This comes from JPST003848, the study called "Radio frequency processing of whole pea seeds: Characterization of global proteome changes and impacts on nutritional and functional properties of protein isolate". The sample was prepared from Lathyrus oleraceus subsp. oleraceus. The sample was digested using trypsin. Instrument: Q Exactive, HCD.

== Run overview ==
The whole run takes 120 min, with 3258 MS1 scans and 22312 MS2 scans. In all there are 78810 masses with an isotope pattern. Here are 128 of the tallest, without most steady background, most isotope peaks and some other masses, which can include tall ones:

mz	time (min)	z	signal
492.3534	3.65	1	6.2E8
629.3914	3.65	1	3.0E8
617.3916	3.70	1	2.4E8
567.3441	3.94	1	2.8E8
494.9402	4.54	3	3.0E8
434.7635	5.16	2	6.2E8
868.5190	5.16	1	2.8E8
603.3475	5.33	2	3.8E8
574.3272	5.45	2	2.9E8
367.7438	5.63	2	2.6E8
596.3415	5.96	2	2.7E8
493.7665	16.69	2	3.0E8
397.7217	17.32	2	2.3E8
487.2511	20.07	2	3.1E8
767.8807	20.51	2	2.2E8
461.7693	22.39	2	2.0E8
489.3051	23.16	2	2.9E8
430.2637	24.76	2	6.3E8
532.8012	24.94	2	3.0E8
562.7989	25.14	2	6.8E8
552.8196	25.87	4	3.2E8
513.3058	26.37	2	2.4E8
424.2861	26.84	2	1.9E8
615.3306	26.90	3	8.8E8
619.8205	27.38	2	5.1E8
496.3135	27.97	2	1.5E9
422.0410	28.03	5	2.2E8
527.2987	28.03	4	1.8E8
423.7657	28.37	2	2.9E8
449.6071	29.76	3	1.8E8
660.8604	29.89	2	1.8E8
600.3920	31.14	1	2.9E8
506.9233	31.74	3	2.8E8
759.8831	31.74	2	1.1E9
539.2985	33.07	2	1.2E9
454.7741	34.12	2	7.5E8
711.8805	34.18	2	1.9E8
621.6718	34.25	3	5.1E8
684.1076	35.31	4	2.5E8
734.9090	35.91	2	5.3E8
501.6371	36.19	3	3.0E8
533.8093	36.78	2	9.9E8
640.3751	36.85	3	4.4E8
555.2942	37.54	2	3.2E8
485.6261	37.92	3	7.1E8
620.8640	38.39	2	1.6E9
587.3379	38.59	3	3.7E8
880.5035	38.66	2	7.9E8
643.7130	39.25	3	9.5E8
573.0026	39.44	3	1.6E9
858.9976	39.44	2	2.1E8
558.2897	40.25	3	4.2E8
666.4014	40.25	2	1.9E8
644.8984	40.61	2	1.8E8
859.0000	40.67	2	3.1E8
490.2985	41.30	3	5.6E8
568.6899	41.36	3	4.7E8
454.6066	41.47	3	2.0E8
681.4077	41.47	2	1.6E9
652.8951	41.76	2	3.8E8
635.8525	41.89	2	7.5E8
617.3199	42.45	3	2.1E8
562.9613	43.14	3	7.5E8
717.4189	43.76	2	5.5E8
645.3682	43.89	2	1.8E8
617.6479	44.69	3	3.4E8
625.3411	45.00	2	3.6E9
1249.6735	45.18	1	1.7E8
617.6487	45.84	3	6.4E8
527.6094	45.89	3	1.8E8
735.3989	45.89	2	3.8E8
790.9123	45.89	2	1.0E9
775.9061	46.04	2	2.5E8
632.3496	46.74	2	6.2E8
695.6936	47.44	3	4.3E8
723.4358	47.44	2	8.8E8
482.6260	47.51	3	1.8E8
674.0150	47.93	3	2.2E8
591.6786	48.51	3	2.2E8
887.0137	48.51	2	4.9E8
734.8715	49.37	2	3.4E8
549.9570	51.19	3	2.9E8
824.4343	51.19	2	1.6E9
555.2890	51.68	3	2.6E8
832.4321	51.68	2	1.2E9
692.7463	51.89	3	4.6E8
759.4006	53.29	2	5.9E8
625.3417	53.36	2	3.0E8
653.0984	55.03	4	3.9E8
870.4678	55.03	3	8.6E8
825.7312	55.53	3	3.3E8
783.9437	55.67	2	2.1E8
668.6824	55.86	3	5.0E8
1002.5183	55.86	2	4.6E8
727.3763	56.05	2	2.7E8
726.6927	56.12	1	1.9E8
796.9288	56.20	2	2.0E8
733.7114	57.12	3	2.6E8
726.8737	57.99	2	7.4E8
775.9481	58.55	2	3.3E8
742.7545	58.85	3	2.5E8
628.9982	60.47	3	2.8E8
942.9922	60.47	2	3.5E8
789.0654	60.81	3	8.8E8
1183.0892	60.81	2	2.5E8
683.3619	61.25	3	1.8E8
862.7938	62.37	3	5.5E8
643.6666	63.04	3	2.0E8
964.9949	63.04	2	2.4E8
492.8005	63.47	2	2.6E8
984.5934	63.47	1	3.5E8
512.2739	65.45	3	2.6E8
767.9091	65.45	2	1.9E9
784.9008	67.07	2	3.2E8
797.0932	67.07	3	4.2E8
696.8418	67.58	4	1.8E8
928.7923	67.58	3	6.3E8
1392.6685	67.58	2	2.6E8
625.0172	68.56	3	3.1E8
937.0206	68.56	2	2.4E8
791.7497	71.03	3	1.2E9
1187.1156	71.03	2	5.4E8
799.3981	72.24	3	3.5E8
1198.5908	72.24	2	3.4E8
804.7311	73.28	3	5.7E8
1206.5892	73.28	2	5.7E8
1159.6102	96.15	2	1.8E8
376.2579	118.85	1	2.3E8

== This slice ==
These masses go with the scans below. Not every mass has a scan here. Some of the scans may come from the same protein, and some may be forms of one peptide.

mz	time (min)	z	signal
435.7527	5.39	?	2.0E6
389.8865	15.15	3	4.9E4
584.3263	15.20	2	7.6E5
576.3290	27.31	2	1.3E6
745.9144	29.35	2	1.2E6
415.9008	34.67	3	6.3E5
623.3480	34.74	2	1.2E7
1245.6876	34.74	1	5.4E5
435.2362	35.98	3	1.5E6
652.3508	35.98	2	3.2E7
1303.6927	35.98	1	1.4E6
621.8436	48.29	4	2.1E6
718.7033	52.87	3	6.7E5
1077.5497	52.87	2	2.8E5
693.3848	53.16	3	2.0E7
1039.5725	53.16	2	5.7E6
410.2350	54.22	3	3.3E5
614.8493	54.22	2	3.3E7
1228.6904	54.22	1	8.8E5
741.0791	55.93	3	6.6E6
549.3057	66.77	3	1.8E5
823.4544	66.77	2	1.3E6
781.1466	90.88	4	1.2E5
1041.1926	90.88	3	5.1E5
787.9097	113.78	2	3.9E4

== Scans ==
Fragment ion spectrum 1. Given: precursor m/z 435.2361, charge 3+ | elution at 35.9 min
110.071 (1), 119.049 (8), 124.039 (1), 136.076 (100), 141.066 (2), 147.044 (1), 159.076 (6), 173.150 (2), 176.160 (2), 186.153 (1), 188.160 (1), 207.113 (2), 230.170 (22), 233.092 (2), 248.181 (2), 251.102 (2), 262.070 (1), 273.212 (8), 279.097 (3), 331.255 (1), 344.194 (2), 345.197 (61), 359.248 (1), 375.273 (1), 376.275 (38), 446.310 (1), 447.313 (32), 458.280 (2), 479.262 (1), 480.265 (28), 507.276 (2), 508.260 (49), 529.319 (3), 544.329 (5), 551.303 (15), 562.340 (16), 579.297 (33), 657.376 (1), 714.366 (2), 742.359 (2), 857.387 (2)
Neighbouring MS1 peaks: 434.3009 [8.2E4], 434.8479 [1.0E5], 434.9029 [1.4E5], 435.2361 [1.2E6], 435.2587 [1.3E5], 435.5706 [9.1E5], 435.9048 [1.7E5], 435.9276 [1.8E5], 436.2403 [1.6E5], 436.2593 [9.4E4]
Identified fragments: 376.28 -> y1+ +K(+229.16); 447.31 -> y2+ +A; 562.34 -> y3+ +D; 345.20 -> b1+ +(+229.16)-D; 508.26 -> b2+ +Y; 579.30 -> b3+ +A; 742.36 -> b4+ +Y; 857.39 -> b5+ +D; 359.25 -> y1-NH3+; 544.33 -> y3-H2O+; 480.27 -> a2+; 551.30 -> a3+; 714.37 -> a4+; 251.10 -> internal-YD-CO; 279.10 -> internal-YD; 136.08 -> immonium Y; 230.17 -> whole tag
What it could be: {"(+229.16)-DYAYDAK(+229.16)": "99%"}
Protein: Uncharacterized protein (KIW84_015425, A0A9D5BQR4)

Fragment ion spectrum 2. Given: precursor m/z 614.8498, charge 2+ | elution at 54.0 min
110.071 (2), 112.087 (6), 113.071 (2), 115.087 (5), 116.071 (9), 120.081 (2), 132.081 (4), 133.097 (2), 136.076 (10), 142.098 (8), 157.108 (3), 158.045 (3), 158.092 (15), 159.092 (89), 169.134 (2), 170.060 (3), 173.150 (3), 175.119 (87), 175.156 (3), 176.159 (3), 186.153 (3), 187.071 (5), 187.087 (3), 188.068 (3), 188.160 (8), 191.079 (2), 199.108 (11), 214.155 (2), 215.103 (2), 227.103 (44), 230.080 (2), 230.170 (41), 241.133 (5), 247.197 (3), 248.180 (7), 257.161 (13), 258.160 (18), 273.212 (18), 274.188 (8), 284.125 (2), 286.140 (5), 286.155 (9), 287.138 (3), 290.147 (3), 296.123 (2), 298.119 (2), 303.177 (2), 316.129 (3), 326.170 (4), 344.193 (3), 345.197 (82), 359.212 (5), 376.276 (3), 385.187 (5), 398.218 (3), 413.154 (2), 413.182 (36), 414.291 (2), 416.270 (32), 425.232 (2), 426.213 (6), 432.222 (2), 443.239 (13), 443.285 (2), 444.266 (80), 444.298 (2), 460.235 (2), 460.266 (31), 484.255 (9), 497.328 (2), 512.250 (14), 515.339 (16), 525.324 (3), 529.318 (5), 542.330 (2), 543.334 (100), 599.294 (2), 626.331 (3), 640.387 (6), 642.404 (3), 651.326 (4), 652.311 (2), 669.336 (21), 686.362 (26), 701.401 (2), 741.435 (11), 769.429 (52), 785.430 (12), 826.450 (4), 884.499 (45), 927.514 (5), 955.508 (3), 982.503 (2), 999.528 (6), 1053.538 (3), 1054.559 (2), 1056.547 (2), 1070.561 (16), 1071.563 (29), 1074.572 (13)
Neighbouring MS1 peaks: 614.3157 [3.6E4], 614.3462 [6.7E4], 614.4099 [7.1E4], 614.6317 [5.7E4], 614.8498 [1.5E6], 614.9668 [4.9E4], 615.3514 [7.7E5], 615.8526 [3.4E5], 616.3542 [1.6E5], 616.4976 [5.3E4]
Identified fragments: 175.12 -> y1+ +R; 274.19 -> y2+ +V; 460.27 -> y3+ +W; 686.36 -> y5+ +PE; 785.43 -> y6+ +V; 884.50 -> y7+ +V; 345.20 -> b1+ +(+229.16)-D; 444.27 -> b2+ +V; 543.33 -> b3+ +V; 640.39 -> b4+ +P; 769.43 -> b5+ +E; 955.51 -> b6+ +W; 157.11 -> y1-H2O+; 158.09 -> y1-NH3+; 257.16 -> y2-NH3+; 443.24 -> y3-NH3+; 286.16 -> y4-H2O++; 669.34 -> y5-NH3+; 525.32 -> b3-H2O+; 416.27 -> a2+; 515.34 -> a3+; 741.44 -> a5+; 927.51 -> a6+; 199.11 -> internal-PE-CO; 227.10 -> internal-PE; 298.12 -> internal-EW-H2O; 316.13 -> internal-EW; 326.17 -> internal-VPE; 413.18 -> internal-PEW; 512.25 -> internal-VPEW; 112.09 -> immonium R-NH3; 159.09 -> immonium W; 230.17 -> whole tag
What it could be: {"(+229.16)-DVVPEWVR": "99%"}
Protein: Lectin (LECA, P02867)

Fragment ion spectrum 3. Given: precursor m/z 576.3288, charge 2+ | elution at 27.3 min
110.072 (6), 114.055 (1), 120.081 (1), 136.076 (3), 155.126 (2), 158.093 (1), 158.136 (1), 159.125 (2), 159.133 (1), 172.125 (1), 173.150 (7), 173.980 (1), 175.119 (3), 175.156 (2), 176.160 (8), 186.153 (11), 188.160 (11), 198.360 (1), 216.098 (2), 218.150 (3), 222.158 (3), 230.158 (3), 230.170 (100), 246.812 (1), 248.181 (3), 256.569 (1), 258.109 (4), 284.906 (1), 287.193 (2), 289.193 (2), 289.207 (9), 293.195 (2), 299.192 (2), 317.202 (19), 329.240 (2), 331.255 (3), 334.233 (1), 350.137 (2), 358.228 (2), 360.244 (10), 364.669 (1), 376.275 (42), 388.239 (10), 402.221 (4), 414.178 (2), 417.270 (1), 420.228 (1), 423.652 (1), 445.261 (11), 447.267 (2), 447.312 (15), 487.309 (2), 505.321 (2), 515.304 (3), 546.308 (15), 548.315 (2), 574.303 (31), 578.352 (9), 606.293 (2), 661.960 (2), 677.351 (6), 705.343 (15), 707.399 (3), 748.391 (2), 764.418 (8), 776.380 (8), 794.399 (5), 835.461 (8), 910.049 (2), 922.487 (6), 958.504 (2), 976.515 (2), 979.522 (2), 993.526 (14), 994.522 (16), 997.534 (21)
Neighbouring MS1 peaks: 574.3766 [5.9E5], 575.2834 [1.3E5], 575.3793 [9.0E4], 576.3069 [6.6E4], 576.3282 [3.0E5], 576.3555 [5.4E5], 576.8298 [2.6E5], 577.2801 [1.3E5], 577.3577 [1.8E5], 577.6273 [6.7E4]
Identified fragments: 376.28 -> y1+ +K(+229.16); 447.31 -> y2+ +A; 578.35 -> y3+ +M; 707.40 -> y4+ +E; 764.42 -> y5+ +G; 835.46 -> y6+ +A; 317.20 -> b1+ +(+229.16)-S; 388.24 -> b2+ +A; 445.26 -> b3+ +G; 574.30 -> b4+ +E; 705.34 -> b5+ +M; 776.38 -> b6+ +A; 289.21 -> a1+; 360.24 -> a2+; 417.27 -> a3+; 546.31 -> a4+; 677.35 -> a5+; 748.39 -> a6+; 258.11 -> internal-AGE; 230.17 -> whole tag
What it could be: {"(+229.16)-SAGEMAK(+229.16)": "99%"}
Protein: Uncharacterized protein (KIW84_015425, A0A9D5BQR4)

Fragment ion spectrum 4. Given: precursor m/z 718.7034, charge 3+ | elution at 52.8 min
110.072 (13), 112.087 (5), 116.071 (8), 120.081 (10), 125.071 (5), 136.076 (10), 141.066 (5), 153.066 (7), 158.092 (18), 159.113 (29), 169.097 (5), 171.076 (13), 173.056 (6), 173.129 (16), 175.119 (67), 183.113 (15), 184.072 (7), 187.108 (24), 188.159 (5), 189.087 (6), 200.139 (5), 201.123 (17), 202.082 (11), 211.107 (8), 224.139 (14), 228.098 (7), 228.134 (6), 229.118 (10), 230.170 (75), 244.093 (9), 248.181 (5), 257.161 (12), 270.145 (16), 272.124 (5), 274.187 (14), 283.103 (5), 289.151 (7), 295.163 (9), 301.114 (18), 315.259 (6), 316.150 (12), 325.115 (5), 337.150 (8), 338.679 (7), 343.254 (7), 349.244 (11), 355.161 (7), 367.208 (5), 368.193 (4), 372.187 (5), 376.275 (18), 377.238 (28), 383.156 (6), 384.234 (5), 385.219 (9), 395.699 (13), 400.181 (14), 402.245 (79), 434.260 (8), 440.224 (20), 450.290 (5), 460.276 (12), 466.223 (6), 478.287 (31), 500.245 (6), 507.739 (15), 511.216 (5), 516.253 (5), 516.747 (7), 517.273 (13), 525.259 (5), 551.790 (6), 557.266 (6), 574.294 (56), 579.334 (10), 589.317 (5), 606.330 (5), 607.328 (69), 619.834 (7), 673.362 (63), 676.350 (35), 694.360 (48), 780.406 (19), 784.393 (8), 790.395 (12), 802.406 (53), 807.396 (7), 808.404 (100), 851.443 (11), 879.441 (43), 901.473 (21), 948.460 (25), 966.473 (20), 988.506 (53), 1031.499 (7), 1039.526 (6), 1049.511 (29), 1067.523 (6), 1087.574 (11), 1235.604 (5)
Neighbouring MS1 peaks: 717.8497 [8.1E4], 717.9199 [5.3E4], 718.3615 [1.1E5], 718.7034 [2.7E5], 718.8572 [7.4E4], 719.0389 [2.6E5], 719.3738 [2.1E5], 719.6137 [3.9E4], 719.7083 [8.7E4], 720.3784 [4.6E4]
Identified fragments: 175.12 -> y1+ +R; 274.19 -> y2+ +V; 402.25 -> y3+ +Q; 517.27 -> y4+ +D; 574.29 -> y5+ +G; 673.36 -> y6+ +V; 802.41 -> y7+ +E; 901.47 -> y8+ +V; 988.51 -> y9+ +S; 1087.57 -> y10+ +V; 377.24 -> b1+ +(+229.16)-F; 478.29 -> b2+ +T; 607.33 -> b3+ +E; 694.36 -> b4+ +S; 808.40 -> b5+ +N; 879.44 -> b6+ +A; 966.47 -> b7+ +S; 1067.52 -> b8+ +T; 158.09 -> y1-NH3+; 257.16 -> y2-NH3+; 384.23 -> y3-H2O+; 385.22 -> y3-NH3+; 500.25 -> y4-NH3+; 557.27 -> y5-NH3+; 784.39 -> y7-H2O+; 460.28 -> b2-H2O+; 589.32 -> b3-H2O+; 676.35 -> b4-H2O+; 790.40 -> b5-H2O+; 948.46 -> b7-H2O+; 1049.51 -> b8-H2O+; 1235.60 -> b10-H2O+; 349.24 -> a1+; 450.29 -> a2+; 579.33 -> a3+; 780.41 -> a5+; 851.44 -> a6+; 1039.53 -> a8+; 159.11 -> internal-VS-CO; 169.10 -> internal-VS-H2O; 171.08 -> internal-ST-H2O; 173.06 -> internal-GD; 173.13 -> internal-TV-CO; 183.11 -> internal-TV-H2O; 184.07 -> internal-SN-H2O; 187.11 -> internal-VS; 189.09 -> internal-ST; 200.14 -> internal-QV-CO; 201.12 -> internal-TV; 202.08 -> internal-SN; 211.11 -> internal-VE-H2O; 228.13 -> internal-QV; 229.12 -> internal-VE; 244.09 -> internal-DQ; 272.12 -> internal-VGD; 301.11 -> internal-GDQ; 316.15 -> internal-SVE; 400.18 -> internal-VGDQ; 112.09 -> immonium R-NH3; 120.08 -> immonium F; 230.17 -> whole tag
What it could be: {"(+229.16)-FTESNASTVSVEVGDQVR": "99%"}
Protein: DUF3700 domain-containing protein (KIW84_041132, A0A9D4X958)

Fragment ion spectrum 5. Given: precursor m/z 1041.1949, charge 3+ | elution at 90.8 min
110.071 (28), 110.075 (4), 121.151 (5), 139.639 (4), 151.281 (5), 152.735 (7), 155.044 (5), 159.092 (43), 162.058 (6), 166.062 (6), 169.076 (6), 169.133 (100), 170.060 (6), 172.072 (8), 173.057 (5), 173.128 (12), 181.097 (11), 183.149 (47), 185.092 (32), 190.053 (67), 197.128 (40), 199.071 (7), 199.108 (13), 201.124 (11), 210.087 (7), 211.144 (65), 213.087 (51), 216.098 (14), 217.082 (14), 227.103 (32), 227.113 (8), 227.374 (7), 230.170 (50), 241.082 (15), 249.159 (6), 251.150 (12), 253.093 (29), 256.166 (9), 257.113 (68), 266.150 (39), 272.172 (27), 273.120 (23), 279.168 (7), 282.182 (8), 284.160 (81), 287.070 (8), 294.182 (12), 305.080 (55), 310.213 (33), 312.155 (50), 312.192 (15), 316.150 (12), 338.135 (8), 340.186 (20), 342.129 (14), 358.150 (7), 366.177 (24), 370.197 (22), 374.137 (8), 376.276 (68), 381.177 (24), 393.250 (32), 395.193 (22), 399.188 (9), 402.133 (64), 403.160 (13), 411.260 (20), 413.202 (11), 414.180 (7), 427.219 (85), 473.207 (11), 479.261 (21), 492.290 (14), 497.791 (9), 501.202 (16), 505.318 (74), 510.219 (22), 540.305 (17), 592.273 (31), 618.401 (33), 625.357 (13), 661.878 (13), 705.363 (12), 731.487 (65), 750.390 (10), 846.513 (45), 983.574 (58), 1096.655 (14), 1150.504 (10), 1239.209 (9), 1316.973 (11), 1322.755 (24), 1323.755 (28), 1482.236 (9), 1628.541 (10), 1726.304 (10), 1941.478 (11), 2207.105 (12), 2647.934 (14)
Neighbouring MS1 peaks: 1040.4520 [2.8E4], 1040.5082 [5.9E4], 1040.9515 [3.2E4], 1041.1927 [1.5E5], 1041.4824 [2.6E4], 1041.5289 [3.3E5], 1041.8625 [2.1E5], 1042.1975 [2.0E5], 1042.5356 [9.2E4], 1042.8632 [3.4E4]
Identified fragments: 376.28 -> y1+ +K(+229.16); 505.32 -> y2+ +E; 618.40 -> y3+ +I; 731.49 -> y4+ +L; 846.51 -> y5+ +D; 983.57 -> y6+ +H; 492.29 -> y6++; 1096.66 -> y7+ +I; 1322.76 -> y9+ +PE; 661.88 -> y9++; 190.05 -> b1+ +(+42.01)-M(+15.99); 305.08 -> b2+ +D; 402.13 -> b3+ +P; 501.20 -> b4+ +V; 241.08 -> b2-CH4SO+; 287.07 -> b2-H2O+; 338.14 -> b3-CH4SO+; 162.06 -> a1+; 374.14 -> a3+; 473.21 -> a4+; 266.15 -> internal-PVS-H2O; 273.12 -> internal-GNT; 284.16 -> internal-PVS; 294.18 -> internal-TPL-H2O; 310.21 -> internal-PLV; 312.16 -> internal-DPV; 312.19 -> internal-TPL; 316.15 -> internal-VSE; 340.19 -> internal-PEI; 342.13 -> internal-DPE; 358.15 -> internal-WGN; 366.18 -> internal-IHD; 399.19 -> internal-DPVS; 403.16 -> internal-SEW; 411.26 -> internal-TPLV; 413.20 -> internal-PVSE; 479.26 -> internal-IHDL; 592.27 -> internal-PEIHD; 625.36 -> internal-PLVTVD; 110.07 -> immonium H; 159.09 -> immonium W; 230.17 -> whole tag; 1323.76 -> y9+ isotope
What it could be: {"(+42.01)-M(+15.99)DPVSEWGNTPLVTVDPEIHDLIEK(+229.16)": "99%"}
Protein: Serine hydroxymethyltransferase (KIW84_052968, A0A9D4WP21)

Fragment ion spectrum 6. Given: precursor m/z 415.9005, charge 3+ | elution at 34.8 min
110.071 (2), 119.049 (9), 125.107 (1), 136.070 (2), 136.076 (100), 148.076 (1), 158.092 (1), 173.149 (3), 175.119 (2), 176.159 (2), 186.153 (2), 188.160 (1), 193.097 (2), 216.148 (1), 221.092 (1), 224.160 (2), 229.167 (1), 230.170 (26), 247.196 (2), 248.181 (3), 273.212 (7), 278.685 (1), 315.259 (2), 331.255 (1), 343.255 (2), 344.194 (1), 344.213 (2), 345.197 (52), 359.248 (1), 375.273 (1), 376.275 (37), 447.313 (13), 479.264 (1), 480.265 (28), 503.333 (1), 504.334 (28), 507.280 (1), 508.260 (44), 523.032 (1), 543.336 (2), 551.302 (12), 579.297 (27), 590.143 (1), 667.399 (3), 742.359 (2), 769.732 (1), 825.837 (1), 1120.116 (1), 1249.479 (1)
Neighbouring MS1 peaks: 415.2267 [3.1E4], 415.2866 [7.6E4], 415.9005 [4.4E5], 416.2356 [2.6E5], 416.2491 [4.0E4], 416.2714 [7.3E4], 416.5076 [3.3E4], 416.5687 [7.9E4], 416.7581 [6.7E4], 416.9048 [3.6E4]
Identified fragments: 376.28 -> y1+ +K(+229.16); 447.31 -> y2+ +A; 224.16 -> y2++; 504.33 -> y3+ +G; 667.40 -> y4+ +Y; 345.20 -> b1+ +(+229.16)-D; 508.26 -> b2+ +Y; 579.30 -> b3+ +A; 742.36 -> b4+ +Y; 359.25 -> y1-NH3+; 480.27 -> a2+; 551.30 -> a3+; 193.10 -> internal-YG-CO; 221.09 -> internal-YG; 136.08 -> immonium Y; 230.17 -> whole tag
What it could be: {"(+229.16)-DYAYGAK(+229.16)": "99%"}
Protein: Uncharacterized protein (KIW84_015425, A0A9D5BQR4)

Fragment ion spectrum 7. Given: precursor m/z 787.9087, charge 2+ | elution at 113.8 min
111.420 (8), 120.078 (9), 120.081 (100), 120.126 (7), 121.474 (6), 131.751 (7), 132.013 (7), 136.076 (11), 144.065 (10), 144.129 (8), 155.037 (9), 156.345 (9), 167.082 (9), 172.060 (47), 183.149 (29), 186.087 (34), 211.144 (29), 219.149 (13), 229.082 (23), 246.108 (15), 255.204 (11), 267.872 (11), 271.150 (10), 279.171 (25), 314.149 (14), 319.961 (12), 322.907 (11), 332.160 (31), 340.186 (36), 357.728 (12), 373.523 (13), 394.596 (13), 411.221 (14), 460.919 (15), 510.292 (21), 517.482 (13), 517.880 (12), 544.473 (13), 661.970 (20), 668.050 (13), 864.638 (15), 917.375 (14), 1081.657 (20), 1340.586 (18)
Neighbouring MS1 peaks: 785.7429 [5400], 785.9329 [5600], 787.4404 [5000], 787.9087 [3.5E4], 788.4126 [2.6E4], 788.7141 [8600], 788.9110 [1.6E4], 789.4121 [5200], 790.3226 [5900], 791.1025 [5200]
Identified fragments: no assignments
What it could be: no confident match

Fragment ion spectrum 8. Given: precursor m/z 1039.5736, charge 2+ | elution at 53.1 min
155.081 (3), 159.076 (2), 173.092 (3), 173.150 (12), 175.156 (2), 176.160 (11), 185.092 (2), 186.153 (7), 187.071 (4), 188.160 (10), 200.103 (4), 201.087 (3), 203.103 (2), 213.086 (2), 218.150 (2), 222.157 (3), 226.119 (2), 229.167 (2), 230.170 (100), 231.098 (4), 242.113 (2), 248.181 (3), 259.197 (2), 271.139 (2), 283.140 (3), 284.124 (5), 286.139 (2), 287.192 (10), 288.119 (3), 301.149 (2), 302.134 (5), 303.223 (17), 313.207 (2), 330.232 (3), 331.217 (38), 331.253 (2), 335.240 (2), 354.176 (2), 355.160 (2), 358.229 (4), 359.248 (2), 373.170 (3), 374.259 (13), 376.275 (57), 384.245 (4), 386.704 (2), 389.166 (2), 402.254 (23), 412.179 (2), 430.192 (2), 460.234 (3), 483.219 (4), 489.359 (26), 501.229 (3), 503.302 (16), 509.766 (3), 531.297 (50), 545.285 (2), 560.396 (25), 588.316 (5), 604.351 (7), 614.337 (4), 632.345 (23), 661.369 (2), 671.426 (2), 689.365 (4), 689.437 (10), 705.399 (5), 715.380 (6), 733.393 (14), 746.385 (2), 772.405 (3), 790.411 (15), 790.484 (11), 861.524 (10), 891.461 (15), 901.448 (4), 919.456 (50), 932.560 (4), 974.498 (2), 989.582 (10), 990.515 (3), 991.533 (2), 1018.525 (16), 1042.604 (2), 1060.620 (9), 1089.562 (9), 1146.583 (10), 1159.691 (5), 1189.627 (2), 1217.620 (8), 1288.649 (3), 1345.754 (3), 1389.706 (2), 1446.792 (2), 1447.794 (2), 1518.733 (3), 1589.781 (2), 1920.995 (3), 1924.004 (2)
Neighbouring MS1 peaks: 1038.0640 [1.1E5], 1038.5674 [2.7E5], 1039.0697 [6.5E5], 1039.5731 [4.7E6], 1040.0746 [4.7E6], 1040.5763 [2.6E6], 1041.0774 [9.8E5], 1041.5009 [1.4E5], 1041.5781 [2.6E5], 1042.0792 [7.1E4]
Identified fragments: 376.28 -> y1+ +K(+229.16); 489.36 -> y2+ +L; 560.40 -> y3+ +A; 689.44 -> y4+ +E; 790.48 -> y5+ +T; 861.52 -> y6+ +A; 932.56 -> y7+ +A; 989.58 -> y8+ +G; 1060.62 -> y9+ +A; 1159.69 -> y10+ +V; 1345.75 -> y12+ +GE; 1446.79 -> y13+ +T; 331.22 -> b1+ +(+229.16)-T; 402.25 -> b2+ +A; 531.30 -> b3+ +E; 632.35 -> b4+ +T; 733.39 -> b5+ +T; 790.41 -> b6+ +G; 919.46 -> b7+ +E; 1018.53 -> b8+ +V; 1089.56 -> b9+ +A; 1146.58 -> b10+ +G; 1217.62 -> b11+ +A; 1288.65 -> b12+ +A; 1389.71 -> b13+ +T; 1589.78 -> b15+ +EA; 359.25 -> y1-NH3+; 671.43 -> y4-H2O+; 1042.60 -> y9-H2O+; 384.25 -> b2-H2O+; 614.34 -> b4-H2O+; 715.38 -> b5-H2O+; 772.41 -> b6-H2O+; 901.45 -> b7-H2O+; 303.22 -> a1+; 374.26 -> a2+; 503.30 -> a3+; 604.35 -> a4+; 705.40 -> a5+; 891.46 -> a7+; 1189.63 -> a11+; 155.08 -> internal-AT-H2O; 159.08 -> internal-TG; 173.09 -> internal-AT; 185.09 -> internal-TT-H2O; 187.07 -> internal-GE; 200.10 -> internal-AGA; 201.09 -> internal-AE; 203.10 -> internal-TT; 213.09 -> internal-ET-H2O; 231.10 -> internal-ET; 271.14 -> internal-AGAA; 284.12 -> internal-AET-H2O; 286.14 -> internal-GEV; 288.12 -> internal-TGE; 301.15 -> internal-GAAT; 302.13 -> internal-AET; 373.17 -> internal-AATE; 389.17 -> internal-ETTG; 230.17 -> whole tag; 1447.79 -> y13+ isotope
What it could be: {"(+229.16)-TAETTGEVAGAATEALK(+229.16)": "99%"}
Protein: Uncharacterized protein (KIW84_015425, A0A9D5BQR4)

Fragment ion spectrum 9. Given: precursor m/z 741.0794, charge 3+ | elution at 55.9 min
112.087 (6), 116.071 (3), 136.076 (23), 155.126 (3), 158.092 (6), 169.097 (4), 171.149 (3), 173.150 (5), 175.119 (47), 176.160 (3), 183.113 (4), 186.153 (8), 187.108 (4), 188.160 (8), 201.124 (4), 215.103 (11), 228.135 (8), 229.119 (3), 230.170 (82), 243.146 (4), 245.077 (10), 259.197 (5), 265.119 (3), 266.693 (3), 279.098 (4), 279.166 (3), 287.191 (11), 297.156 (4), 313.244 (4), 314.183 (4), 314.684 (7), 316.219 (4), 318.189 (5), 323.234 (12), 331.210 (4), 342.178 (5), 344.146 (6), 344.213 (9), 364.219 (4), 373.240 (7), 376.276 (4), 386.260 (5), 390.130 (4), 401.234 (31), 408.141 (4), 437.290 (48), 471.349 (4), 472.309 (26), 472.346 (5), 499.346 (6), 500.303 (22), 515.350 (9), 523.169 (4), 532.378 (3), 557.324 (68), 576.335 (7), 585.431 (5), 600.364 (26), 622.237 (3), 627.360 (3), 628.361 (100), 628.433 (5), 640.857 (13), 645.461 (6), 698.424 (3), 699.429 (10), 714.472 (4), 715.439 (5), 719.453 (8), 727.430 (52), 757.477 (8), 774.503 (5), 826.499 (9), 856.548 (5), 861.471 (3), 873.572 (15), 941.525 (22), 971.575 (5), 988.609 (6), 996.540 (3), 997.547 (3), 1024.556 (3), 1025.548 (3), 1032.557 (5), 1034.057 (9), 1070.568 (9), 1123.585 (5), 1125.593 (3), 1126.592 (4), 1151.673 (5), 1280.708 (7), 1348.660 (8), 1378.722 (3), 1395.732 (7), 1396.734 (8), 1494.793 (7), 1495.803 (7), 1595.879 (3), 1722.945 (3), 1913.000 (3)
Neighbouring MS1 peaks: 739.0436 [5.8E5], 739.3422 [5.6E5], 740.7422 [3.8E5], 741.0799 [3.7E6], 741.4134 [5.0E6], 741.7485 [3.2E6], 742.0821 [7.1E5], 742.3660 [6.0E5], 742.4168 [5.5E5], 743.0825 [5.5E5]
Identified fragments: 175.12 -> y1+ +R; 532.38 -> y2+ +K(+229.16); 266.69 -> y2++; 645.46 -> y3+ +L; 323.23 -> y3++; 774.50 -> y4+ +E; 873.57 -> y5+ +V; 437.29 -> y5++; 1151.67 -> y7+ +YD; 576.34 -> y7++; 1280.71 -> y8+ +E; 640.86 -> y8++; 1395.73 -> y9+ +D; 1494.79 -> y10+ +V; 861.47 -> y13++ +GAV; 287.19 -> b1+ +(+229.16)-G; 344.21 -> b2+ +G; 401.23 -> b3+ +G; 500.30 -> b4+ +V; 557.32 -> b5+ +G; 628.36 -> b6+ +A; 727.43 -> b7+ +V; 826.50 -> b8+ +V; 941.53 -> b9+ +D; 1070.57 -> b10+ +E; 1348.66 -> b12+ +YD; 158.09 -> y1-NH3+; 515.35 -> y2-NH3+; 628.43 -> y3-NH3+; 757.48 -> y4-NH3+; 856.55 -> y5-NH3+; 971.58 -> y6-NH3+; 259.20 -> a1+; 316.22 -> a2+; 373.24 -> a3+; 472.31 -> a4+; 600.36 -> a6+; 187.11 -> internal-VD-CO; 201.12 -> internal-VE-CO; 215.10 -> internal-VD; 228.14 -> internal-VGA; 229.12 -> internal-VE; 245.08 -> internal-DE; 279.10 -> internal-YD; 344.15 -> internal-VDE; 390.13 -> internal-DEY-H2O; 408.14 -> internal-DEY; 471.35 -> internal-LK(+229.16); 523.17 -> internal-DEYD; 112.09 -> immonium R-NH3; 136.08 -> immonium Y; 230.17 -> whole tag; 1396.73 -> y9+ isotope; 1495.80 -> y10+ isotope
What it could be: {"(+229.16)-GGGVGAVVDEYDVELK(+229.16)R": "99%"}
Protein: Uncharacterized protein (KIW84_015425, A0A9D5BQR4)

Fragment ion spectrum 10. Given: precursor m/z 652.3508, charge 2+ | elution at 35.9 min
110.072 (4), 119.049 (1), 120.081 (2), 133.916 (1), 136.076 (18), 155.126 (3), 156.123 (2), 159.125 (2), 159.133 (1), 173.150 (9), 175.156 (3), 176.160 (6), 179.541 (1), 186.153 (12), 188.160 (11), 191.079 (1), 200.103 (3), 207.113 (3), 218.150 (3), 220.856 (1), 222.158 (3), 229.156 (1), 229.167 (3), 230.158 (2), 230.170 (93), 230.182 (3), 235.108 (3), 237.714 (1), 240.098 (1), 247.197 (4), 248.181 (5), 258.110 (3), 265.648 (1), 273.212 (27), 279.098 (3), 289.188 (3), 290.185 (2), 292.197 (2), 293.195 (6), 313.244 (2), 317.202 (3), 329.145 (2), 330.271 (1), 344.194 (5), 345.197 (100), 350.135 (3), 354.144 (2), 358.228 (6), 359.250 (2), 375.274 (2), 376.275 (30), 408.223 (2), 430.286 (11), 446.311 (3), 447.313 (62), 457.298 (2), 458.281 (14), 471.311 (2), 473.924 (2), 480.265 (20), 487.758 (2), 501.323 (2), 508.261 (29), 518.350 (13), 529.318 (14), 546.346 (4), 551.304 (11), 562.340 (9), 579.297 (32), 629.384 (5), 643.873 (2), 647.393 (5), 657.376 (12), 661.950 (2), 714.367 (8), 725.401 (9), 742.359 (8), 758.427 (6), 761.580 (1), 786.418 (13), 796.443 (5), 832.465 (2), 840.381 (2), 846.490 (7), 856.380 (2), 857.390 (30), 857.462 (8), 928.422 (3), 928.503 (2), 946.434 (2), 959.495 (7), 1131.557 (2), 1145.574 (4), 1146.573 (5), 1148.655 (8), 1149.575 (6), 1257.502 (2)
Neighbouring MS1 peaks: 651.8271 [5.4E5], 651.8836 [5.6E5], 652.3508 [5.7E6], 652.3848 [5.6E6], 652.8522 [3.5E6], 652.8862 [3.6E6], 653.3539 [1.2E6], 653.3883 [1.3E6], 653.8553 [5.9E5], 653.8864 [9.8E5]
Same neutral mass as scan 1, at another charge and at about the same time. Recurring here: that scan's b1+, b2+, b3+, b4+, b5+, y1+, y2+ and y3+.
Identified fragments: 376.28 -> y1+ +K(+229.16); 447.31 -> y2+ +A; 562.34 -> y3+ +D; 725.40 -> y4+ +Y; 796.44 -> y5+ +A; 959.50 -> y6+ +Y; 345.20 -> b1+ +(+229.16)-D; 508.26 -> b2+ +Y; 579.30 -> b3+ +A; 742.36 -> b4+ +Y; 857.39 -> b5+ +D; 928.42 -> b6+ +A; 359.25 -> y1-NH3+; 430.29 -> y2-NH3+; 317.20 -> a1+; 551.30 -> a3+; 714.37 -> a4+; 207.11 -> internal-YA-CO; 235.11 -> internal-YA; 279.10 -> internal-YD; 350.14 -> internal-AYD; 136.08 -> immonium Y; 230.17 -> whole tag
What it could be: {"(+229.16)-DYAYDAK(+229.16)": "99%"}
Protein: Uncharacterized protein (KIW84_015425, A0A9D5BQR4)
Another precursor seems to contribute: (+229.16)-DIAQEAAK(+229.16), charge 2, m/z 652.39; its peaks: 458.28 -> b2+; 518.35 -> y3+; 529.32 -> b3+; 647.39 -> y4+; 657.38 -> b4+; 786.42 -> b5+; 846.49 -> y6+; 857.46 -> b6+

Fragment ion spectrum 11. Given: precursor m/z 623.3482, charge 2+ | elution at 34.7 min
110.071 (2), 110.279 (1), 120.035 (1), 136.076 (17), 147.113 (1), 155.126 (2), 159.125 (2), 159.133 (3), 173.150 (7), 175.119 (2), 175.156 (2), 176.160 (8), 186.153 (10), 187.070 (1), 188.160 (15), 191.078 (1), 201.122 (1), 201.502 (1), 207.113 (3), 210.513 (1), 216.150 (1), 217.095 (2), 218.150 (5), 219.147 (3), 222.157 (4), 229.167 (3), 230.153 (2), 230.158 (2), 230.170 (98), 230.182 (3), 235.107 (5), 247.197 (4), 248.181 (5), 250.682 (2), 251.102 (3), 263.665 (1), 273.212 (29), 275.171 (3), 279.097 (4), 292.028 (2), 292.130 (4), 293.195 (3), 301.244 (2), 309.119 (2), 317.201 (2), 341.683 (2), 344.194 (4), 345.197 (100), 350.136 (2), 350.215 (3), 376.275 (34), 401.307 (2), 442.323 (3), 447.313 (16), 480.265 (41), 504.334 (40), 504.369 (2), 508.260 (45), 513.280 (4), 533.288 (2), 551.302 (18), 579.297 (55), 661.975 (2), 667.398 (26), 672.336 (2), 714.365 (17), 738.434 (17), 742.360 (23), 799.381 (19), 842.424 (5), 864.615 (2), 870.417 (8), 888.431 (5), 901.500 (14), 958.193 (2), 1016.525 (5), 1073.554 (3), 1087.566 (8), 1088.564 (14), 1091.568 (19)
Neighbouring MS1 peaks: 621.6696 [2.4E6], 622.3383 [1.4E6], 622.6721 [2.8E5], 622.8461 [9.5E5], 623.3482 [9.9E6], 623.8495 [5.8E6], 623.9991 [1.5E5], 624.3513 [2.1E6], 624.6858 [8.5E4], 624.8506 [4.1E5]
Same neutral mass as scan 6, in a different charge state and at about the same time. The peaks in common include that scan's b1+, b2+, b3+, b4+, y1+, y2+, y3+ and y4+.
Identified fragments: 376.28 -> y1+ +K(+229.16); 447.31 -> y2+ +A; 504.33 -> y3+ +G; 667.40 -> y4+ +Y; 738.43 -> y5+ +A; 901.50 -> y6+ +Y; 345.20 -> b1+ +(+229.16)-D; 508.26 -> b2+ +Y; 579.30 -> b3+ +A; 742.36 -> b4+ +Y; 799.38 -> b5+ +G; 870.42 -> b6+ +A; 317.20 -> a1+; 480.27 -> a2+; 551.30 -> a3+; 714.37 -> a4+; 842.42 -> a6+; 207.11 -> internal-YA-CO; 235.11 -> internal-YA; 292.13 -> internal-AYG; 136.08 -> immonium Y; 230.17 -> whole tag
What it could be: {"(+229.16)-DYAYGAK(+229.16)": "99%"}
Protein: Uncharacterized protein (KIW84_015425, A0A9D5BQR4)

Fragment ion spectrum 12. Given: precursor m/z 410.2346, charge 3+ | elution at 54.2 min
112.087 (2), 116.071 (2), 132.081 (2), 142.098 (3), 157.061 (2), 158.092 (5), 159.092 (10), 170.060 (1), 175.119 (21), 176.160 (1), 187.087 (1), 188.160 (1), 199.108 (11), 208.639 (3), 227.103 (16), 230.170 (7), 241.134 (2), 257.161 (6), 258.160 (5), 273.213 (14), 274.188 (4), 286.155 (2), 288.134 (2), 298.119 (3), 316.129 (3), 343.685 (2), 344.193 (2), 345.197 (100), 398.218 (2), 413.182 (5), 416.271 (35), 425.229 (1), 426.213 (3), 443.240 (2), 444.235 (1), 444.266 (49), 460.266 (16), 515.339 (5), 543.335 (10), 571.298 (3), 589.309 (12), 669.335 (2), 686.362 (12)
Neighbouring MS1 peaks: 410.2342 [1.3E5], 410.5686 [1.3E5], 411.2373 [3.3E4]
Same neutral mass as scan 2, at another charge and at about the same time. Recurring here: that scan's b1+, b2+, b3+, y1+, y2+, y3+ and y5+.
Identified fragments: 175.12 -> y1+ +R; 274.19 -> y2+ +V; 460.27 -> y3+ +W; 589.31 -> y4+ +E; 686.36 -> y5+ +P; 343.69 -> y5++; 345.20 -> b1+ +(+229.16)-D; 444.27 -> b2+ +V; 543.34 -> b3+ +V; 158.09 -> y1-NH3+; 257.16 -> y2-NH3+; 443.24 -> y3-NH3+; 571.30 -> y4-H2O+; 286.16 -> y4-H2O++; 669.34 -> y5-NH3+; 416.27 -> a2+; 515.34 -> a3+; 199.11 -> internal-PE-CO; 227.10 -> internal-PE; 288.13 -> internal-EW-CO; 298.12 -> internal-EW-H2O; 316.13 -> internal-EW; 413.18 -> internal-PEW; 112.09 -> immonium R-NH3; 159.09 -> immonium W; 230.17 -> whole tag
What it could be: {"(+229.16)-DVVPEWVR": "99%"}
Protein: Lectin (LECA, P02867)

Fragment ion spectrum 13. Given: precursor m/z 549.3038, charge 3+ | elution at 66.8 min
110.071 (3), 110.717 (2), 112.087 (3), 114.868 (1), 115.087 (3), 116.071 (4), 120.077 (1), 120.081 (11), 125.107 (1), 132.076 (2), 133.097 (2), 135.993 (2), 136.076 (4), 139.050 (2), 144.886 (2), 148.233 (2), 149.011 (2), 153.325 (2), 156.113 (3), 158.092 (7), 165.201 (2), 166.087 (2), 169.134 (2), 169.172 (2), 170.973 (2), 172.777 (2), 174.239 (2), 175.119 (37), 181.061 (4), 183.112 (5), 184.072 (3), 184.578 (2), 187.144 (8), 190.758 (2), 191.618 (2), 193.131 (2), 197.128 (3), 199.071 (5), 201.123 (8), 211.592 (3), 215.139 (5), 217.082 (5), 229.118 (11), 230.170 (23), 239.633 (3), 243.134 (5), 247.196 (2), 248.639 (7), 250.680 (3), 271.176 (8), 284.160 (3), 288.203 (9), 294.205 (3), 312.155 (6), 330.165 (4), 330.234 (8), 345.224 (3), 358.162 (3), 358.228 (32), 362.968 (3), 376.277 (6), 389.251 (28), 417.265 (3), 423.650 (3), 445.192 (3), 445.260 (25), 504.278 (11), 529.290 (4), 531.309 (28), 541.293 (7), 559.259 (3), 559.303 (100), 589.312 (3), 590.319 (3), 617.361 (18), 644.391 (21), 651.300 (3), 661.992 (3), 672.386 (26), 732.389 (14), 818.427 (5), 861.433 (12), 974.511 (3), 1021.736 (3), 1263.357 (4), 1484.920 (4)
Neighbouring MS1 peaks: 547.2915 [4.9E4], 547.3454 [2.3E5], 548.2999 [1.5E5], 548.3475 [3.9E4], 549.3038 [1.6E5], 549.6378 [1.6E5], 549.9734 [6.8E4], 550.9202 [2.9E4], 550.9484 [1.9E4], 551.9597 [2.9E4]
Identified fragments: 175.12 -> y1+ +R; 288.20 -> y2+ +L; 389.25 -> y3+ +T; 504.28 -> y4+ +D; 617.36 -> y5+ +L; 732.39 -> y6+ +D; 861.43 -> y7+ +E; 974.51 -> y8+ +L; 358.23 -> b1+ +(+229.16)-Q; 445.26 -> b2+ +S; 559.30 -> b3+ +N; 672.39 -> b4+ +I; 158.09 -> y1-NH3+; 271.18 -> y2-NH3+; 541.29 -> b3-H2O+; 330.23 -> a1+; 417.27 -> a2+; 531.31 -> a3+; 644.39 -> a4+; 187.14 -> internal-TL-CO; 197.13 -> internal-TL-H2O; 199.07 -> internal-DT-H2O; 201.12 -> internal-DL-CO; 215.14 -> internal-TL; 217.08 -> internal-DT; 229.12 -> internal-DL; 243.13 -> internal-LE; 312.16 -> internal-LDT-H2O; 330.17 -> internal-LDT; 358.16 -> internal-LED; 445.19 -> internal-DLDT; 112.09 -> immonium R-NH3; 230.17 -> whole tag
What it could be: {"(+229.16)-QSNILEDLDTLR": "99%"}
Protein: Coatomer subunit delta (KIW84_032102, A0A9D4XU18)

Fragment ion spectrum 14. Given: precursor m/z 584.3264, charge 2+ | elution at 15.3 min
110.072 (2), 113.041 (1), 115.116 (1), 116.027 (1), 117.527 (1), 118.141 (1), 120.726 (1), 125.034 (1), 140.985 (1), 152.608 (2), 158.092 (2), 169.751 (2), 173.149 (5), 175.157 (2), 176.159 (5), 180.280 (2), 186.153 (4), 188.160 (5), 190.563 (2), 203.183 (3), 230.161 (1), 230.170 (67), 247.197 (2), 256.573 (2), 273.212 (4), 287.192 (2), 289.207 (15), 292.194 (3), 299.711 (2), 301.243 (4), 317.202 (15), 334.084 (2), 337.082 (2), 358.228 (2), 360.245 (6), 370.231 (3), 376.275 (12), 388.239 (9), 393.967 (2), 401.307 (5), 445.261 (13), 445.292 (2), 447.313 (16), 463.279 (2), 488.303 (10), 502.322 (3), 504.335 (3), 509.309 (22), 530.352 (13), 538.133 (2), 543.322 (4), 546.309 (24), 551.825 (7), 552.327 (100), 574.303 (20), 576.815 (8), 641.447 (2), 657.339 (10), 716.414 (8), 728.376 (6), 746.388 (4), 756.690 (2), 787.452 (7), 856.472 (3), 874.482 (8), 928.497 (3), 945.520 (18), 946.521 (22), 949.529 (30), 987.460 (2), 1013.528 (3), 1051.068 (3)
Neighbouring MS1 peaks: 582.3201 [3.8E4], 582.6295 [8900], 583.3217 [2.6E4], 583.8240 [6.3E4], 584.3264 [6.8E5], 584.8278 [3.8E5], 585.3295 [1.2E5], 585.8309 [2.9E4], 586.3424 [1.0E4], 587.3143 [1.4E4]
Against scan 3, the neutral mass is about 16.00 Da heavier. The peaks in common include scan 3's b1+, b2+, b3+, b4+, y1+ and y2+.
Identified fragments: 376.28 -> y1+ +K(+229.16); 447.31 -> y2+ +A; 317.20 -> b1+ +(+229.16)-S; 388.24 -> b2+ +A; 445.26 -> b3+ +G; 574.30 -> b4+ +E; 530.35 -> y3-CH4SO+; 716.41 -> y5-CH4SO+; 787.45 -> y6-CH4SO+; 370.23 -> b2-H2O+; 657.34 -> b5-CH4SO+; 728.38 -> b6-CH4SO+; 289.21 -> a1+; 360.25 -> a2+; 546.31 -> a4+; 552.33 -> parent-CH4SO++; 230.17 -> whole tag
What it could be: {"(+229.16)-SAGEM(+15.99)AK(+229.16)": "98%"}
Protein: Uncharacterized protein (KIW84_015425, A0A9D5BQR4)

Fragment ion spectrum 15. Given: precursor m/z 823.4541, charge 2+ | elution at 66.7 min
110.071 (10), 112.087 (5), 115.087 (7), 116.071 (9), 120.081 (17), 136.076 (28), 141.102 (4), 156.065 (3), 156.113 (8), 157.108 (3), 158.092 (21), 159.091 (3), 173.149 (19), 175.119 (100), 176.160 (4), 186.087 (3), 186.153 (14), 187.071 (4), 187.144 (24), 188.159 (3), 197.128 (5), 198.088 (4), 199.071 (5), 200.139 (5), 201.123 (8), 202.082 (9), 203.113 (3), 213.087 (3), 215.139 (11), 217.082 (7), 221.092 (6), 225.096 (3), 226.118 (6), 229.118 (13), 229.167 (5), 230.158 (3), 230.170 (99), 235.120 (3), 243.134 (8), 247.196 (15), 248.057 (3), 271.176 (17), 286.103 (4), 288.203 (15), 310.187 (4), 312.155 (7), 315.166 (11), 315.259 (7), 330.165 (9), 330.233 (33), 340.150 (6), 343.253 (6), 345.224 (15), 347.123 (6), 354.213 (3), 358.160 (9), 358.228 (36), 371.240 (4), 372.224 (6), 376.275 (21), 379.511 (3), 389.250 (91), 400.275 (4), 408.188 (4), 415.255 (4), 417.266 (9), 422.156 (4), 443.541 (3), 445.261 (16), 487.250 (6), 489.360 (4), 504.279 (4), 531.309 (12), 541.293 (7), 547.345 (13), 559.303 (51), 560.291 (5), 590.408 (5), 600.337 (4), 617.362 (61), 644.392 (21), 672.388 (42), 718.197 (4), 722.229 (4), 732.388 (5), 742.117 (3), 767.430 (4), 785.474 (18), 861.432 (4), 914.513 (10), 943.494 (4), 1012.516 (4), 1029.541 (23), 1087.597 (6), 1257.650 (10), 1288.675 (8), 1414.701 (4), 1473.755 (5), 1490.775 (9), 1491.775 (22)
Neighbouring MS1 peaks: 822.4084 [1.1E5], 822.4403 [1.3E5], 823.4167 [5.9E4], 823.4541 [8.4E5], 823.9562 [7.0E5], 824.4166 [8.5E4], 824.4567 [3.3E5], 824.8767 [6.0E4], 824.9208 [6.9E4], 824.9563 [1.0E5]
Same neutral mass as scan 13, in a different charge state and at about the same time. The peaks in common include that scan's b4+, y1+, y2+, y3+, y4+, y5+, y6+ and y7+.
Identified fragments: 175.12 -> y1+ +R; 288.20 -> y2+ +L; 389.25 -> y3+ +T; 504.28 -> y4+ +D; 617.36 -> y5+ +L; 732.39 -> y6+ +D; 861.43 -> y7+ +E; 1087.60 -> y9+ +IL; 1288.68 -> y11+ +SN; 358.23 -> b1+ +(+229.16)-Q; 445.26 -> b2+ +S; 559.30 -> b3+ +N; 672.39 -> b4+ +I; 785.47 -> b5+ +L; 914.51 -> b6+ +E; 1029.54 -> b7+ +D; 1257.65 -> b9+ +LD; 157.11 -> y1-H2O+; 158.09 -> y1-NH3+; 271.18 -> y2-NH3+; 371.24 -> y3-H2O+; 372.22 -> y3-NH3+; 487.25 -> y4-NH3+; 600.34 -> y5-NH3+; 541.29 -> b3-H2O+; 1012.52 -> b7-NH3+; 330.23 -> a1+; 417.27 -> a2+; 531.31 -> a3+; 644.39 -> a4+; 187.14 -> internal-TL-CO; 197.13 -> internal-TL-H2O; 199.07 -> internal-DT-H2O; 201.12 -> internal-DL-CO; 202.08 -> internal-SN; 215.14 -> internal-TL; 217.08 -> internal-DT; 229.12 -> internal-DL; 243.13 -> internal-LE; 312.16 -> internal-LDT-H2O; 315.17 -> internal-SNI; 330.17 -> internal-LDT; 340.15 -> internal-LED-H2O; 358.16 -> internal-LED; 112.09 -> immonium R-NH3; 230.17 -> whole tag
What it could be: {"(+229.16)-QSNILEDLDTLR": "99%"}
Protein: Coatomer subunit delta (KIW84_032102, A0A9D4XU18)

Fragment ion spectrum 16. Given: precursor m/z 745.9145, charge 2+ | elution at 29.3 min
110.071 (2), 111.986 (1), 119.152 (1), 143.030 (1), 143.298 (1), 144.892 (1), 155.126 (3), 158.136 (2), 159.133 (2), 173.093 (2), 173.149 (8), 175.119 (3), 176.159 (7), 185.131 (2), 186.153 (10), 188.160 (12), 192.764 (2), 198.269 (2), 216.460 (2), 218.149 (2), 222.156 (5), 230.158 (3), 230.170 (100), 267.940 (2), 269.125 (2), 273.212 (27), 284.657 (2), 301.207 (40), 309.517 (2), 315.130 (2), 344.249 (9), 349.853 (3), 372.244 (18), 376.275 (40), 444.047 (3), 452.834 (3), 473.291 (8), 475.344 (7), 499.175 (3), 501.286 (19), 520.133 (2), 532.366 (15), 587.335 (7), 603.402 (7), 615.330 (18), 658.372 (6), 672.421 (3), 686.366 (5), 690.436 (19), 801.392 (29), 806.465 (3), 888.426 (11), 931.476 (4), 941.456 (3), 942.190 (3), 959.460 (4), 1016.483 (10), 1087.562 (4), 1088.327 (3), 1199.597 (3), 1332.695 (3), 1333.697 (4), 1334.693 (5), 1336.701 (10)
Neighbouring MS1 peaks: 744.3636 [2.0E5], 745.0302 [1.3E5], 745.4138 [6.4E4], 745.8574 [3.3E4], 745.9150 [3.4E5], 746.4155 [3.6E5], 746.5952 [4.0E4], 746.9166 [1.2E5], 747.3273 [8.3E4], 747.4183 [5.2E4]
Identified fragments: 376.28 -> y1+ +K(+229.16); 475.34 -> y2+ +V; 532.37 -> y3+ +G; 603.40 -> y4+ +A; 690.44 -> y5+ +S; 301.21 -> b1+ +(+229.16)-A; 372.24 -> b2+ +A; 501.29 -> b3+ +E; 615.33 -> b4+ +N; 686.37 -> b5+ +A; 801.39 -> b6+ +D; 888.43 -> b7+ +S; 959.46 -> b8+ +A; 1016.48 -> b9+ +G; 672.42 -> y5-H2O+; 941.46 -> b8-H2O+; 273.21 -> a1+; 344.25 -> a2+; 473.29 -> a3+; 587.34 -> a4+; 658.37 -> a5+; 315.13 -> internal-AEN; 230.17 -> whole tag
What it could be: {"(+229.16)-AAENADSAGVK(+229.16)": "99%"}
Protein: Uncharacterized protein (KIW84_015425, A0A9D5BQR4)

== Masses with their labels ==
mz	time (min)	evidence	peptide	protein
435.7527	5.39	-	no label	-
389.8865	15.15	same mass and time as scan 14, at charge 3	(+229.16)-SAGEM(+15.99)AK(+229.16)	Uncharacterized protein (A0A9D5BQR4)
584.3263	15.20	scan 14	(+229.16)-SAGEM(+15.99)AK(+229.16)	Uncharacterized protein (A0A9D5BQR4)
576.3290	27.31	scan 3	(+229.16)-SAGEMAK(+229.16)	Uncharacterized protein (A0A9D5BQR4)
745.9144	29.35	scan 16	(+229.16)-AAENADSAGVK(+229.16)	Uncharacterized protein (A0A9D5BQR4)
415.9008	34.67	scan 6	(+229.16)-DYAYGAK(+229.16)	Uncharacterized protein (A0A9D5BQR4)
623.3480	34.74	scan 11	(+229.16)-DYAYGAK(+229.16)	Uncharacterized protein (A0A9D5BQR4)
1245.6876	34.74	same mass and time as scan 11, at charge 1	(+229.16)-DYAYGAK(+229.16)	Uncharacterized protein (A0A9D5BQR4)
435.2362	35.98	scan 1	(+229.16)-DYAYDAK(+229.16)	Uncharacterized protein (A0A9D5BQR4)
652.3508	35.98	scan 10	(+229.16)-DYAYDAK(+229.16)	Uncharacterized protein (A0A9D5BQR4)
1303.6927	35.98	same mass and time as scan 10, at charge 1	(+229.16)-DYAYDAK(+229.16)	Uncharacterized protein (A0A9D5BQR4)
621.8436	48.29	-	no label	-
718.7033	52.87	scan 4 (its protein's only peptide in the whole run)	(+229.16)-FTESNASTVSVEVGDQVR	DUF3700 domain-containing protein (A0A9D4X958) (rests on one peptide)
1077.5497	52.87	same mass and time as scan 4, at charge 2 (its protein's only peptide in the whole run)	(+229.16)-FTESNASTVSVEVGDQVR	DUF3700 domain-containing protein (A0A9D4X958) (rests on one peptide)
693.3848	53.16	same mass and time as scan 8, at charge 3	(+229.16)-TAETTGEVAGAATEALK(+229.16)	Uncharacterized protein (A0A9D5BQR4)
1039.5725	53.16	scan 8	(+229.16)-TAETTGEVAGAATEALK(+229.16)	Uncharacterized protein (A0A9D5BQR4)
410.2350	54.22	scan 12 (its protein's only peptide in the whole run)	(+229.16)-DVVPEWVR	LECA (rests on one peptide)
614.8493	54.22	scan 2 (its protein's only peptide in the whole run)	(+229.16)-DVVPEWVR	LECA (rests on one peptide)
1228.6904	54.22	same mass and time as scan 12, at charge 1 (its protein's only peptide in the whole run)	(+229.16)-DVVPEWVR	LECA (rests on one peptide)
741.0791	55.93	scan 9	(+229.16)-GGGVGAVVDEYDVELK(+229.16)R	Uncharacterized protein (A0A9D5BQR4)
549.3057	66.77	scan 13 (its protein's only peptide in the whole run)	(+229.16)-QSNILEDLDTLR	Coatomer subunit delta (A0A9D4XU18) (rests on one peptide)
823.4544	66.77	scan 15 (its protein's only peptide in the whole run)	(+229.16)-QSNILEDLDTLR	Coatomer subunit delta (A0A9D4XU18) (rests on one peptide)
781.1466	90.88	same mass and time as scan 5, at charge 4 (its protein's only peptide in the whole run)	(+42.01)-M(+15.99)DPVSEWGNTPLVTVDPEIHDLIEK(+229.16)	Serine hydroxymethyltransferase (A0A9D4WP21) (rests on one peptide)
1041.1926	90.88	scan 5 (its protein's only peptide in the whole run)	(+42.01)-M(+15.99)DPVSEWGNTPLVTVDPEIHDLIEK(+229.16)	Serine hydroxymethyltransferase (A0A9D4WP21) (rests on one peptide)
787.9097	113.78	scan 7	no label	-

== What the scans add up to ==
- Scans 1, 3, 6, 8, 9, 10, 11, 14 and 16: 6 peptides of Uncharacterized protein (KIW84_015425, A0A9D5BQR4). These scans cover residues 112-122, 125-131, 205-211, 265-288 and 320-336 of its 363 residues.